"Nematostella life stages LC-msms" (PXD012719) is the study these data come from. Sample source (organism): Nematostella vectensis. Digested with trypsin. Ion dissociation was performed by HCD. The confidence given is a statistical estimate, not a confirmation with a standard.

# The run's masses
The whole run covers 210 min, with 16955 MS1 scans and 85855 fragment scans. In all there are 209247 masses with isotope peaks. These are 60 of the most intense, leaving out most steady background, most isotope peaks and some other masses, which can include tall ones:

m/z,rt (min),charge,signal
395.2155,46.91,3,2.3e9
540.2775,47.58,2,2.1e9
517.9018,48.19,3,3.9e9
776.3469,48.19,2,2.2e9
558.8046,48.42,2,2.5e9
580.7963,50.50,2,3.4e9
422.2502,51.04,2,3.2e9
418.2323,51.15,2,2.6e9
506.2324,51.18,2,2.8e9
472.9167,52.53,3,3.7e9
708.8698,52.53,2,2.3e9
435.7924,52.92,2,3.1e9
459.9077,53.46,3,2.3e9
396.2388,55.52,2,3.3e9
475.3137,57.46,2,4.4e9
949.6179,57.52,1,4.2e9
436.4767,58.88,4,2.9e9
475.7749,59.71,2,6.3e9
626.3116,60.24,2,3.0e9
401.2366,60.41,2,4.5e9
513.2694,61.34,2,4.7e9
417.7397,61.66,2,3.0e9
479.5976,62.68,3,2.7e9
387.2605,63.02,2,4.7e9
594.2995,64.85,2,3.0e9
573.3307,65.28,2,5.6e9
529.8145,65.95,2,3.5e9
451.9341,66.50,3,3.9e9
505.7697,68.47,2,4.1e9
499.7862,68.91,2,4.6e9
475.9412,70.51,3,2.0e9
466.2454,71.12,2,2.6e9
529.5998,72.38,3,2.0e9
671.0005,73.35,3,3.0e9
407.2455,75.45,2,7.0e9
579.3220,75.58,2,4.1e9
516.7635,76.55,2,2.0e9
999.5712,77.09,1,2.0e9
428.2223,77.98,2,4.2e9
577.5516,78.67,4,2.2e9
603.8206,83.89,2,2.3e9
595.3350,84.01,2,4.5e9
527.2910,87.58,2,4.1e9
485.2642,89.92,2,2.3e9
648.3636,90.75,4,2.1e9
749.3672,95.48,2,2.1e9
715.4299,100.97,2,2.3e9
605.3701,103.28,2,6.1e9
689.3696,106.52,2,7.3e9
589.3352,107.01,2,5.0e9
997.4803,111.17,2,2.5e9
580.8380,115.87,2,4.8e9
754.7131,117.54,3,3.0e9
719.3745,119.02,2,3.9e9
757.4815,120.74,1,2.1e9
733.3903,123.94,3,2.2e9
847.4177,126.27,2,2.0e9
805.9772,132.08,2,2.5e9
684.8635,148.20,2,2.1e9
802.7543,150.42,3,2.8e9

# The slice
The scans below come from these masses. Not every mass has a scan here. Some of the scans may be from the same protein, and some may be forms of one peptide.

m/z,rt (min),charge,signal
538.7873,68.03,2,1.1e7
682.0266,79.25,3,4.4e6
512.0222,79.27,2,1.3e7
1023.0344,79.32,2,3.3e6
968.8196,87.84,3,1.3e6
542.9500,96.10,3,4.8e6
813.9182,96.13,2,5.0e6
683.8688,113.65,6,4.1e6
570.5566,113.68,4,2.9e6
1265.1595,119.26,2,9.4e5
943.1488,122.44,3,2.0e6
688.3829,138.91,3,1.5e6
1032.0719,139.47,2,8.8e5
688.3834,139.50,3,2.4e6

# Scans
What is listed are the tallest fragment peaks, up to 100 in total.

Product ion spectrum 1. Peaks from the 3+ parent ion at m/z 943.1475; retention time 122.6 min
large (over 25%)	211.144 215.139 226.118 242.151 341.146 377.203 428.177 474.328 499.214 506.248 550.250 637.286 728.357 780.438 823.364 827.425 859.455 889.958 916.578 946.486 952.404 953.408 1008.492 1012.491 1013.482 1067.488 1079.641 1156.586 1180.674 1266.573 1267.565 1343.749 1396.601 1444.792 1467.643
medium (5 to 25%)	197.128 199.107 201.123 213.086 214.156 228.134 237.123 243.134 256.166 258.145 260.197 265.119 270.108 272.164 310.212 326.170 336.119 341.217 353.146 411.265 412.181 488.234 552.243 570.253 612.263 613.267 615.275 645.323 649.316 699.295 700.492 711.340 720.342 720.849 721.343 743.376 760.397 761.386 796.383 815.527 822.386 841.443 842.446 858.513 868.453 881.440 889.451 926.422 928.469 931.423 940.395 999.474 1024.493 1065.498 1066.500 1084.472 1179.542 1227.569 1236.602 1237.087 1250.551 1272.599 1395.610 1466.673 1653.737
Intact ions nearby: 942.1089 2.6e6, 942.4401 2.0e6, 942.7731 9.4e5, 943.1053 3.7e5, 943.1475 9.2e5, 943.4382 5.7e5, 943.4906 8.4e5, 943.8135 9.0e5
Peak identities: 260.197 is y2, 474.328 is y4, 700.492 is y6, 815.527 is y7, 916.578 is y8, 1079.641 is y9, 1180.674 is y10, 1343.749 is y11, 1444.792 is y12, 615.275 is b6, 728.357 is b7, 827.425 is b8, 999.474 is b10, 711.340 is b7-NH3, 1236.602 is b13-H2O, 1466.673 is b15-H2O, 1467.643 is b15-NH3
Best hit: NGDKEALVDGPTGETYTYTDLITLIK 0.99
From: Luciferin 4-monooxygenase (NEMVEDRAFT_v1g114506, A7SDT0)

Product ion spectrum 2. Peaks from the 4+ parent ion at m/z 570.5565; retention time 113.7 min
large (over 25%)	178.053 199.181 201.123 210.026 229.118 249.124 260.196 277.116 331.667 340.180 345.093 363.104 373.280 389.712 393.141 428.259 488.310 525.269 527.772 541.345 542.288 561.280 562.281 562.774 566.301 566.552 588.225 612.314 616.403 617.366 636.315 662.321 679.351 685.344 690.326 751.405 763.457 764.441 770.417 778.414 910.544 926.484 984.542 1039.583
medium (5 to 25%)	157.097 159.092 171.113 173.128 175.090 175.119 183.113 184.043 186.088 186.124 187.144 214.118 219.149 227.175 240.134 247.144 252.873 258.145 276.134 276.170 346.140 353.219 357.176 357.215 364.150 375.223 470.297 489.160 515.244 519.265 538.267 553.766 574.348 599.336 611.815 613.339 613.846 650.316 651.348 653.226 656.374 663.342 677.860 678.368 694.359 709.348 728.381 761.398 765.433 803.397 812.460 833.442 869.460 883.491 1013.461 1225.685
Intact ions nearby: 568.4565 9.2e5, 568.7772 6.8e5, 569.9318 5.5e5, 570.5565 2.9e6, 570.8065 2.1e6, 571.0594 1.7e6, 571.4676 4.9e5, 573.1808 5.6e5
Peak identities: 260.196 is y2, 373.280 is y3, 187.144 is y3^2, 488.310 is y4, 616.403 is y5, 763.457 is y6, 910.544 is y7, 1039.583 is y8, 1225.685 is y10, 613.339 is y10^2, 677.860 is y11^2, 751.405 is y12^2, 869.460 is y14^2, 542.288 is b5, 679.351 is b6, 340.180 is b6^2, 778.414 is b7, 389.712 is b7^2, 527.772 is b9^2, 685.344 is b12^2, 636.315 is b16^3, 470.297 is y4-H2O, 183.113 is b2-NH3, 525.269 is b5-NH3, 662.321 is b6-NH3, 331.667 is b6-NH3^2, 761.398 is b7-NH3, 519.265 is b9-NH3^2, 562.281 is b10-H2O^2, 562.774 is b10-NH3^2, 611.815 is b11-H2O^2, 612.314 is b11-NH3^2, 566.301 is precursor-NH3^4, 186.088 is int(AN), 186.124 is int(NV-CO), 199.181 is int(LL-CO), 201.123 is int(VE-CO), 214.118 is int(NV), 219.149 is int(VF-CO), 227.175 is int(LL), 229.118 is int(VE), 247.144 is int(VF), 249.124 is int(FE-CO), 276.170 is int(FK), 277.116 is int(FE), 346.140 is int(FES-H2O), 357.215 is int(KDL), 364.150 is int(FES), 538.267 is int(FFKD), 566.552 is precursor-NH3^4 iso1, 613.846 is y10^2 iso1
Best hit: KANVEHVFESVEFFKDLLK 0.99
From: Luciferin 4-monooxygenase (NEMVEDRAFT_v1g114506, A7SDT0)

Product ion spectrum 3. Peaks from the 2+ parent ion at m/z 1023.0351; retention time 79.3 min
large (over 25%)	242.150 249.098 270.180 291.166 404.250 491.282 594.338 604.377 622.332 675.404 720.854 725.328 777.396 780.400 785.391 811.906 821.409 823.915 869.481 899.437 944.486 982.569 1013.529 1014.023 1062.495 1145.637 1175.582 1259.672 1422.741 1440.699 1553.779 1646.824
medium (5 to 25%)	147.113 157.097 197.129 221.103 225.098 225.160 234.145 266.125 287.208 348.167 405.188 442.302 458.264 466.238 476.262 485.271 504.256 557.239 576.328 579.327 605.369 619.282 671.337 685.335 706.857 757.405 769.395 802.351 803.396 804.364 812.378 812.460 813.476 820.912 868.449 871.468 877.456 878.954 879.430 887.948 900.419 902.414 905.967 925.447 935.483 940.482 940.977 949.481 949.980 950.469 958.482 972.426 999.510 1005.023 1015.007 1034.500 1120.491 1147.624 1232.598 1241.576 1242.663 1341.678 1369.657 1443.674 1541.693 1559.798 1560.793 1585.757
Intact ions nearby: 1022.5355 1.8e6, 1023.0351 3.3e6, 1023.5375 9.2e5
Peak identities: 147.113 is y1, 234.145 is y2, 291.166 is y3, 404.250 is y4, 491.282 is y5, 675.404 is y7, 812.460 is y8, 869.481 is y9, 982.569 is y10, 1145.637 is y11, 1259.672 is y12, 1422.741 is y13, 1559.798 is y14, 780.400 is y14^2, 1646.824 is y15, 823.915 is y15^2, 887.948 is y16^2, 944.486 is y17^2, 157.097 is b2, 270.180 is b3, 485.271 is b5, 622.332 is b6, 785.391 is b7, 899.437 is b8, 1062.495 is b9, 1175.582 is b10, 1232.598 is b11, 1369.657 is b12, 685.335 is b12^2, 1440.699 is b13, 720.854 is b13^2, 1553.779 is b14, 777.396 is b14^2, 820.912 is b15^2, 877.456 is b16^2, 905.967 is b17^2, 949.481 is b18^2, 879.430 is y16-NH3^2, 935.483 is y17-H2O^2, 811.906 is b15-H2O^2, 868.449 is b16-H2O^2, 940.482 is b18-H2O^2, 940.977 is b18-NH3^2, 594.338 is a6, 1034.500 is a9, 1341.678 is a12, 1013.529 is precursor-H2O^2, 1014.023 is precursor-NH3^2, 225.098 is int(SH), 242.150 is int(LQ), 266.125 is int(GHA), 466.238 is int(LQSH), 821.409 is b15^2 iso1, 949.980 is b18^2 iso1, 1560.793 is y14 iso1
Best hit: GVLQSHYNYIGHALSLGSK at M+1 0.99
From: Luciferin 4-monooxygenase (NEMVEDRAFT_v1g114506, A7SDT0)

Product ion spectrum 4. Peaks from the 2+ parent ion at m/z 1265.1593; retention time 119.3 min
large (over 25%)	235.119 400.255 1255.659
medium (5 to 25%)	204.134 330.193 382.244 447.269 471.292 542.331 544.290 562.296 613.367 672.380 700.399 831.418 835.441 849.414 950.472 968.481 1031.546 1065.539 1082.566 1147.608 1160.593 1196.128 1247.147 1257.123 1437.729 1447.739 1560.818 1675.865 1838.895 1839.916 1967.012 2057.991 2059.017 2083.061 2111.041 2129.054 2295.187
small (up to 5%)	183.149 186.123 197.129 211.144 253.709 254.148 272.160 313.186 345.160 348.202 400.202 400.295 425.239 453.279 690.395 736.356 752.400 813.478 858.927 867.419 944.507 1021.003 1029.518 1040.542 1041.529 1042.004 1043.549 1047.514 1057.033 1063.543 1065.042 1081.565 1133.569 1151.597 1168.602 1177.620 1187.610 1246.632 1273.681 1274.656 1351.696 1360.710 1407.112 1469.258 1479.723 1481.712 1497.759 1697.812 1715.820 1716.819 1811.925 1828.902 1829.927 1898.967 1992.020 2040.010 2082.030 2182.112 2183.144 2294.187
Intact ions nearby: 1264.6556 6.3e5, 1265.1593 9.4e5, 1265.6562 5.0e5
Peak identities: 204.134 is y2, 400.255 is y4, 471.292 is y5, 542.331 is y6, 613.367 is y7, 700.399 is y8, 813.478 is y9, 944.507 is y10, 1031.546 is y11, 1160.593 is y12, 1273.681 is y13, 1360.710 is y14, 1447.739 is y15, 1560.818 is y16, 1675.865 is y17, 1838.895 is y18, 1967.012 is y19, 2082.030 is y20, 1041.529 is y20^2, 2294.187 is y22, 1147.608 is y22^2, 1196.128 is y23^2, 235.119 is b2, 348.202 is b3, 447.269 is b4, 562.296 is b5, 690.395 is b6, 968.481 is b8, 1081.565 is b9, 1168.602 is b10, 1497.759 is b13, 1715.820 is b15, 1828.902 is b16, 2057.991 is b19, 1029.518 is b19^2, 2129.054 is b20, 1065.042 is b20^2, 186.123 is y2-H2O, 382.244 is y4-H2O, 1187.610 is y23-NH3^2, 330.193 is b3-H2O, 544.290 is b5-H2O, 672.380 is b6-H2O, 835.441 is b7-H2O, 950.472 is b8-H2O, 1063.543 is b9-H2O, 1351.696 is b12-NH3, 1479.723 is b13-H2O, 1697.812 is b15-H2O, 849.414 is b15-H2O^2, 2040.010 is b19-H2O, 1021.003 is b19-NH3^2, 2111.041 is b20-H2O, 1255.659 is precursor-H2O^2, 183.149 is int(PL-CO), 197.129 is int(PV), 211.144 is int(PL), 254.148 is int(PVG), 272.160 is int(ISA), 425.239 is int(PLVD), 1065.539 is b20^2 iso1, 1082.566 is b9 iso1, 1716.819 is b15 iso1, 2295.187 is y22 iso1
Best hit: HPLVDKYDLSSLESMISAAAPVGK at M+1 0.99
From: Luciferin 4-monooxygenase (NEMVEDRAFT_v1g114506, A7SDT0)

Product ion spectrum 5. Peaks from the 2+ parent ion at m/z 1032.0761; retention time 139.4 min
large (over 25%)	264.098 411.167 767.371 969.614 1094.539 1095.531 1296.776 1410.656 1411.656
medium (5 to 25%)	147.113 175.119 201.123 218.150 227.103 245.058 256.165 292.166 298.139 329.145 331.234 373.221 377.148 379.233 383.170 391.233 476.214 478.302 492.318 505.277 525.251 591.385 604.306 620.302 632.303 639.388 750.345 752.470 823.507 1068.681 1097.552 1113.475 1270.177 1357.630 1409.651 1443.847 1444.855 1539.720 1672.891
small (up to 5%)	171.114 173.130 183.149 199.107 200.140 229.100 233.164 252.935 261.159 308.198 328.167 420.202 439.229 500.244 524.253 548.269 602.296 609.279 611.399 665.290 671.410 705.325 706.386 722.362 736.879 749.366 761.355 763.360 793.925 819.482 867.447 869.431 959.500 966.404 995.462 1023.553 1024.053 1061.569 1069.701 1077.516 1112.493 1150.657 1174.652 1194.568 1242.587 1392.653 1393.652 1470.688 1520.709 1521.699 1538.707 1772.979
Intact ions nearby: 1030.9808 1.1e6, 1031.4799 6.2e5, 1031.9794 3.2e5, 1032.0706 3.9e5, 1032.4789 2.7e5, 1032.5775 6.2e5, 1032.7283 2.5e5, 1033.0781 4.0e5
Peak identities: 147.113 is y1, 218.150 is y2, 331.234 is y3, 478.302 is y4, 591.385 is y5, 969.614 is y9, 1068.681 is y10, 1296.776 is y12, 1443.847 is y13, 292.166 is b2, 391.233 is b3, 505.277 is b4, 620.302 is b5, 767.371 is b6, 995.462 is b8, 1094.539 is b9, 736.879 is b13^2, 200.140 is y2-H2O, 201.123 is y2-NH3, 373.221 is b3-H2O, 602.296 is b5-H2O, 749.366 is b6-H2O, 750.345 is b6-NH3, 1077.516 is b9-NH3, 1023.553 is precursor-NH3^2, 308.198 is int(PPL), 328.167 is int(PMV), 329.145 is int(VND), 377.148 is int(NDF), 379.233 is int(PPLA), 476.214 is int(VNDF), 492.318 is int(PPLAL), 639.388 is int(PPLALF), 1024.053 is precursor-NH3^2 iso1, 1444.855 is y13 iso1
Best hit: YKVNDFPMVPPLALFLAK 0.99
From: Luciferin 4-monooxygenase (NEMVEDRAFT_v1g114506, A7SDT0)

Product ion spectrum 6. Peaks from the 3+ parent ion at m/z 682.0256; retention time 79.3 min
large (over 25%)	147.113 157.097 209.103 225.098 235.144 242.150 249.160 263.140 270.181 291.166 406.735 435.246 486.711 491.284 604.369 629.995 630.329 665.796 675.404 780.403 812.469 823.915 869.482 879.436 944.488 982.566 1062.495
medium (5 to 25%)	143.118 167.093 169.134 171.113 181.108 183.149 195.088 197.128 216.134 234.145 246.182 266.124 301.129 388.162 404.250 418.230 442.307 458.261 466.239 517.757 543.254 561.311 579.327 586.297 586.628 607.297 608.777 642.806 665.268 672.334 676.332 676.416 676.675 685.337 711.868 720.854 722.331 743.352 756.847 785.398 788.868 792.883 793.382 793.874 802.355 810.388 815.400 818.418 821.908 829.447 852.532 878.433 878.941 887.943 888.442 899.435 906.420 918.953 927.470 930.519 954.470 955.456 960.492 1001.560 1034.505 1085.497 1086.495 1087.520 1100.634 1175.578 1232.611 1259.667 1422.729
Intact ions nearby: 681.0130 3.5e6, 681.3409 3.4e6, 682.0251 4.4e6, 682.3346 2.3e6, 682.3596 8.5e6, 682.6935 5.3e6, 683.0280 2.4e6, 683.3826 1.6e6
Peak identities: 147.113 is y1, 234.145 is y2, 291.166 is y3, 404.250 is y4, 491.284 is y5, 604.369 is y6, 675.404 is y7, 812.469 is y8, 406.735 is y8^2, 869.482 is y9, 435.246 is y9^2, 982.566 is y10, 1259.667 is y12, 1422.729 is y13, 711.868 is y13^2, 780.403 is y14^2, 823.915 is y15^2, 887.943 is y16^2, 944.488 is y17^2, 629.995 is y17^3, 157.097 is b2, 270.181 is b3, 785.398 is b7, 899.435 is b8, 1062.495 is b9, 1175.578 is b10, 1232.611 is b11, 685.337 is b12^2, 720.854 is b13^2, 216.134 is y2-H2O, 815.400 is y15-NH3^2, 878.941 is y16-H2O^2, 879.436 is y16-NH3^2, 676.332 is b12-H2O^2, 1034.505 is a9, 143.118 is int(IG-CO), 167.093 is int(GH-CO), 171.113 is int(IG), 181.108 is int(HA-CO), 195.088 is int(GH), 209.103 is int(HA), 225.098 is int(SH), 242.150 is int(LQ), 266.124 is int(GHA), 301.129 is int(HY), 388.162 is int(SHY), 466.239 is int(LQSH), 630.329 is y17^3 iso1, 888.442 is y16^2 iso1
Best hit: GVLQSHYNYIGHALSLGSK 0.99
From: Luciferin 4-monooxygenase (NEMVEDRAFT_v1g114506, A7SDT0)

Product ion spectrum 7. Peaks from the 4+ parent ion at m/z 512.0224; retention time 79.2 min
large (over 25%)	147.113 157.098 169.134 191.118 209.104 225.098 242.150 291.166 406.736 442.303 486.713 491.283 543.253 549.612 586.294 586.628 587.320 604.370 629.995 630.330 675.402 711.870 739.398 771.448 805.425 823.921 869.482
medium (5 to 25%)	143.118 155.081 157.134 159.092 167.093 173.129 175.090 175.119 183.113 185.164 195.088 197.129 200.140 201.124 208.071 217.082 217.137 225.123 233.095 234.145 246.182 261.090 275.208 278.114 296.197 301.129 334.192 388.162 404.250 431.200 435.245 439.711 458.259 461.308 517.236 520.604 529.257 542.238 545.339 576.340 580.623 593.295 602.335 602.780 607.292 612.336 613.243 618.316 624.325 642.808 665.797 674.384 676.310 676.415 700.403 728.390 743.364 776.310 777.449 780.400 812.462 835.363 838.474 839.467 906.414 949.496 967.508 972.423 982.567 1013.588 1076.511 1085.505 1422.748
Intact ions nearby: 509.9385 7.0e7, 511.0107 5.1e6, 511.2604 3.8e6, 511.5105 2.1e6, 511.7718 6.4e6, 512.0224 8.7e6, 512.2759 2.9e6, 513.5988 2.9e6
Peak identities: 147.113 is y1, 234.145 is y2, 291.166 is y3, 404.250 is y4, 491.283 is y5, 604.370 is y6, 675.402 is y7, 812.462 is y8, 406.736 is y8^2, 869.482 is y9, 435.245 is y9^2, 982.567 is y10, 1422.748 is y13, 711.870 is y13^2, 780.400 is y14^2, 520.604 is y14^3, 823.921 is y15^2, 549.612 is y15^3, 629.995 is y17^3, 157.098 is b2, 388.162 is int(SHY), 630.330 is y17^3 iso1
Best hit: GVLQSHYNYIGHALSLGSK at M+1 0.99
From: Luciferin 4-monooxygenase (NEMVEDRAFT_v1g114506, A7SDT0)

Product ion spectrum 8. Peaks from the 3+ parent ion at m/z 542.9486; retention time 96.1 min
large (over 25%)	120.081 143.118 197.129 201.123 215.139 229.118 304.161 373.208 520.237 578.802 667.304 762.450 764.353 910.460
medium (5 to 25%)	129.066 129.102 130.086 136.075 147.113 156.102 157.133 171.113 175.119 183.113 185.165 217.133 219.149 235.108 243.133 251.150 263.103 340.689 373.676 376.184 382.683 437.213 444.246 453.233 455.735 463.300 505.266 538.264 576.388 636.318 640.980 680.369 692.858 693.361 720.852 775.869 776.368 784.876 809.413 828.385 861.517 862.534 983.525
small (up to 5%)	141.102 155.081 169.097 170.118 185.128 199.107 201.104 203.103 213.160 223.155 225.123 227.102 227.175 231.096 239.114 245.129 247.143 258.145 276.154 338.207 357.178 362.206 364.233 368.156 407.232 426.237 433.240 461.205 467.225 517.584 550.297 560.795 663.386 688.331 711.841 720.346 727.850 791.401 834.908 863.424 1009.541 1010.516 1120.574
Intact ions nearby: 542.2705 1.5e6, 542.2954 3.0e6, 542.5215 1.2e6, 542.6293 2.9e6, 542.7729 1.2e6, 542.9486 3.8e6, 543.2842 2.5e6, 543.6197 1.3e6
Peak identities: 147.113 is y1, 276.154 is y2, 373.208 is y3, 444.246 is y4, 680.369 is y6, 340.689 is y6^2, 809.413 is y7, 910.460 is y8, 455.735 is y8^2, 505.266 is y9^2, 578.802 is y10^2, 636.318 is y11^2, 692.858 is y12^2, 243.133 is b2, 129.102 is y1-H2O, 130.086 is y1-NH3, 258.145 is y2-H2O, 426.237 is y4-H2O, 791.401 is y7-H2O, 225.123 is b2-H2O, 338.207 is b3-H2O, 453.233 is b4-H2O, 215.139 is a2, 368.156 is int(TEH), 376.184 is int(LDF), 437.213 is int(EHVA), 467.225 is int(VTEH), 120.081 is immonium F, 693.361 is y12^2 iso1
Best hit: EILDFVTEHVAPEK 0.99
From: Luciferin 4-monooxygenase (NEMVEDRAFT_v1g114506, A7SDT0)

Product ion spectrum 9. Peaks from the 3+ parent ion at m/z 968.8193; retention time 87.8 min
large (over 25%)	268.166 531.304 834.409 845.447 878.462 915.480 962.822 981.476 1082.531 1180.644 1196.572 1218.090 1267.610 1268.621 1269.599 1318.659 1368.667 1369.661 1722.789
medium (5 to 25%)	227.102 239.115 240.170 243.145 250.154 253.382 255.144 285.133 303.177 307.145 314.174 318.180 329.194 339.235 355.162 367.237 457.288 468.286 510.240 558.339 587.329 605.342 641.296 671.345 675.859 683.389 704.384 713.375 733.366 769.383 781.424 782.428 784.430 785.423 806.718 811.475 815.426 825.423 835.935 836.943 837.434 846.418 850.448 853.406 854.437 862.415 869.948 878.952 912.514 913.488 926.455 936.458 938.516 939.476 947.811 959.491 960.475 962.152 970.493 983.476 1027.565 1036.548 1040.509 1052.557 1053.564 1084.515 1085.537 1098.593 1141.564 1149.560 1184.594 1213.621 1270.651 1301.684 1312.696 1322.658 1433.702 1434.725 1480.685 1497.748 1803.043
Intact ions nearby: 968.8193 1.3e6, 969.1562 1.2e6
Peak identities: 531.304 is y4, 733.366 is y6, 834.409 is y7, 981.476 is y8, 1082.531 is y9, 1196.572 is y10, 1267.610 is y11, 1368.667 is y12, 1722.789 is y15, 1149.560 is y20^2, 1218.090 is y21^2, 1268.621 is y22^2, 268.166 is b3, 367.237 is b4, 468.286 is b5, 605.342 is b6, 303.177 is b6^2, 825.423 is b8, 938.516 is b9, 1052.557 is b10, 1180.644 is b11, 1085.537 is b20^2, 853.406 is y15-NH3^2, 250.154 is b3-H2O, 587.329 is b6-H2O, 845.447 is b16-NH3^2, 240.170 is a3, 962.152 is precursor-H2O^3, 227.102 is int(PE), 239.115 is int(TH), 243.145 is int(NK), 355.162 is int(PEQ), 1053.564 is b10 iso1, 1369.661 is y12 iso1
Best hit: GPIVTHGYLNKPEQTANTFTSDGWLR at M+2 0.98
From: Luciferin 4-monooxygenase (NEMVEDRAFT_v1g114506, A7SDT0)

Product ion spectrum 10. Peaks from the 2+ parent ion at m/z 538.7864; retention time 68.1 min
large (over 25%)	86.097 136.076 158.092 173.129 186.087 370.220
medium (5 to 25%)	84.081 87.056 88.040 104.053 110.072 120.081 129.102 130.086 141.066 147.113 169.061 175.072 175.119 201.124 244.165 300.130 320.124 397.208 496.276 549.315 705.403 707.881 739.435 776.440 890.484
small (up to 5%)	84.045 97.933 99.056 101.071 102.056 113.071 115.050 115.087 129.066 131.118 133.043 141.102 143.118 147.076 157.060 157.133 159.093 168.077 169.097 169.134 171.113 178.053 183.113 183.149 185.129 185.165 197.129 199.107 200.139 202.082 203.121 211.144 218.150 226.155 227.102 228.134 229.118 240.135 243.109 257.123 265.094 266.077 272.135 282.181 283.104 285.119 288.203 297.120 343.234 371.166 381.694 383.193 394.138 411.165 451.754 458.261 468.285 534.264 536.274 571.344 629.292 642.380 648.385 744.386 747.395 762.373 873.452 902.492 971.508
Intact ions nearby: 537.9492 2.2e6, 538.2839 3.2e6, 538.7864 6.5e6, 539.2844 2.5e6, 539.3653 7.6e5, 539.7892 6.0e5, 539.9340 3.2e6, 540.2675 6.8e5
Peak identities: 147.113 is y1, 244.165 is y2, 343.234 is y3, 458.261 is y4, 571.344 is y5, 642.380 is y6, 739.435 is y7, 370.220 is y7^2, 902.492 is y8, 451.754 is y8^2, 175.072 is b2, 129.102 is y1-H2O, 130.086 is y1-NH3, 226.155 is y2-H2O, 157.060 is b2-H2O, 320.124 is b3-H2O, 147.076 is a2, 282.181 is int(PAI), 397.208 is int(PAID), 496.276 is int(PAIDV), 84.081 is immonium K-NH3, 86.097 is immonium L/I, 88.040 is immonium D, 136.076 is immonium Y
Best hit: SSYPAIDVPK 0.99
From: Luciferin 4-monooxygenase (NEMVEDRAFT_v1g114506, A7SDT0)

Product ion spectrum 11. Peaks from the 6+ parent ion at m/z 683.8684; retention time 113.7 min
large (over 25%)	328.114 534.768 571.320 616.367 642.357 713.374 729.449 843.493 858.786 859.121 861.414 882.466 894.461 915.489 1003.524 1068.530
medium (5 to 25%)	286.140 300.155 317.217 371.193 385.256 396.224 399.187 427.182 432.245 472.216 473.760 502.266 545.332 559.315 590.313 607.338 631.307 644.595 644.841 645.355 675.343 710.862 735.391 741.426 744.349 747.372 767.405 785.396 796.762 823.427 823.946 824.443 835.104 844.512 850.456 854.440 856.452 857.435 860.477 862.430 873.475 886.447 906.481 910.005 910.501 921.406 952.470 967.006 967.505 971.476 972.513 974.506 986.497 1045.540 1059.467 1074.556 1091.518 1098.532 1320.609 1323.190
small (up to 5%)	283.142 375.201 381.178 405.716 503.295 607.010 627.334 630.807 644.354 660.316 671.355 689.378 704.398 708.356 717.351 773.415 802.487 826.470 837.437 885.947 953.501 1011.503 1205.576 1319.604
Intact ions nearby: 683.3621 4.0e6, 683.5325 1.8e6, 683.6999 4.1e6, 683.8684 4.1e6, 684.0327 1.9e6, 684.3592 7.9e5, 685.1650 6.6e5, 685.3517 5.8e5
Peak identities: 385.256 is y3, 571.320 is y5, 642.357 is y6, 741.426 is y7, 856.452 is y8, 971.476 is y9, 1068.530 is y10, 534.768 is y10^2, 854.440 is y17^2, 713.374 is b6, 405.716 is b7^2, 675.343 is b12^2, 710.862 is b13^2, 767.405 is b14^2, 823.946 is b15^2, 873.475 is b16^2, 735.391 is b20^3, 796.762 is b22^3, 835.104 is b23^3, 858.786 is b24^3, 1323.190 is b25^2, 882.466 is b25^3, 915.489 is b26^3, 286.140 is int(DVA), 300.155 is int(IAD), 328.114 is int(PDD), 371.193 is int(IADA), 427.182 is int(PDDV), 824.443 is b15^2 iso1, 859.121 is b24^3 iso1
Best hit: YKGHQVPPAELEALLVSHPHIADAAVIGIPDDVAGELPR at M+3 0.99
From: Luciferin 4-monooxygenase (NEMVEDRAFT_v1g114506, A7SDT0)

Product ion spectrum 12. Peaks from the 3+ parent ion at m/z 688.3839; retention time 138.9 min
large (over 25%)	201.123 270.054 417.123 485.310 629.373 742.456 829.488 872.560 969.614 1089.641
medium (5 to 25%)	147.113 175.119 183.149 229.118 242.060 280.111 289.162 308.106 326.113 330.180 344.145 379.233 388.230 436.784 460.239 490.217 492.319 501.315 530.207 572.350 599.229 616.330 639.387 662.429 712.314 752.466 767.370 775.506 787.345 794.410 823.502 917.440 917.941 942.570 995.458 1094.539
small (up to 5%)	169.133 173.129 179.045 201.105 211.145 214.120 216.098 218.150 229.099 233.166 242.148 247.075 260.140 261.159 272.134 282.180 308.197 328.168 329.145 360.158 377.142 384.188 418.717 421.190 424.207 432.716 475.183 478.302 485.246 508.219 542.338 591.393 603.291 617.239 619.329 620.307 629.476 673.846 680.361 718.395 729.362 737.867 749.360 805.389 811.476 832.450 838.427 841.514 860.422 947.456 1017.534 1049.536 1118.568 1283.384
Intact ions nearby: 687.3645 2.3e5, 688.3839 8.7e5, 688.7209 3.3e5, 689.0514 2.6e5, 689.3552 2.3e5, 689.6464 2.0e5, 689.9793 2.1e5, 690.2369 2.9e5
Same neutral mass as scan 5, at another charge. Shared peaks include that scan's b6, b8, b9, y1, y2, y4, y5 and y9.
Peak identities: 147.113 is y1, 218.150 is y2, 478.302 is y4, 591.393 is y5, 662.429 is y6, 775.506 is y7, 872.560 is y8, 436.784 is y8^2, 969.614 is y9, 485.310 is y9^2, 620.307 is b5, 767.370 is b6, 384.188 is b6^2, 432.716 is b7^2, 995.458 is b8, 1094.539 is b9, 201.123 is y2-NH3, 749.360 is b6-H2O, 424.207 is b7-NH3^2, 282.180 is int(PLA), 308.197 is int(PPL), 328.168 is int(PMV), 329.145 is int(VND), 360.158 is int(DFP), 377.142 is int(NDF), 379.233 is int(PPLA), 492.319 is int(PPLAL), 639.387 is int(PPLALF)
Best hit: YKVNDFPMVPPLALFLAK 0.99
From: Luciferin 4-monooxygenase (NEMVEDRAFT_v1g114506, A7SDT0)

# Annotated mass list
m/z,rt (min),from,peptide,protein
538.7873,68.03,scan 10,SSYPAIDVPK,Luciferin 4-monooxygenase (A7SDT0)
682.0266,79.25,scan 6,GVLQSHYNYIGHALSLGSK,Luciferin 4-monooxygenase (A7SDT0)
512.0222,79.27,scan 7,GVLQSHYNYIGHALSLGSK at M+1,Luciferin 4-monooxygenase (A7SDT0)
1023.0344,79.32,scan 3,GVLQSHYNYIGHALSLGSK at M+1,Luciferin 4-monooxygenase (A7SDT0)
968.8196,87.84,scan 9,GPIVTHGYLNKPEQTANTFTSDGWLR at M+2,Luciferin 4-monooxygenase (A7SDT0)
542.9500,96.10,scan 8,EILDFVTEHVAPEK,Luciferin 4-monooxygenase (A7SDT0)
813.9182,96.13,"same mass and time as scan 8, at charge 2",EILDFVTEHVAPEK,Luciferin 4-monooxygenase (A7SDT0)
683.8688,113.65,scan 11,YKGHQVPPAELEALLVSHPHIADAAVIGIPDDVAGELPR at M+3,Luciferin 4-monooxygenase (A7SDT0)
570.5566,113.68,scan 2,KANVEHVFESVEFFKDLLK,Luciferin 4-monooxygenase (A7SDT0)
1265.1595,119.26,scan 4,HPLVDKYDLSSLESMISAAAPVGK at M+1,Luciferin 4-monooxygenase (A7SDT0)
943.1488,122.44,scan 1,NGDKEALVDGPTGETYTYTDLITLIK,Luciferin 4-monooxygenase (A7SDT0)
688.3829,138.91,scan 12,YKVNDFPMVPPLALFLAK,Luciferin 4-monooxygenase (A7SDT0)
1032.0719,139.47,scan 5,YKVNDFPMVPPLALFLAK,Luciferin 4-monooxygenase (A7SDT0)
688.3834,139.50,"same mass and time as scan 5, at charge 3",YKVNDFPMVPPLALFLAK,Luciferin 4-monooxygenase (A7SDT0)

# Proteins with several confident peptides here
- Scans 1, 2, 3, 4, 5, 6, 7, 8, 9, 10, 11 and 12: 9 peptides of Luciferin 4-monooxygenase (NEMVEDRAFT_v1g114506, A7SDT0). These scans cover residues 7-16, 31-56, 137-155, 188-206, 261-302, 378-403, 428-466 and 479-492 of its 524 residues.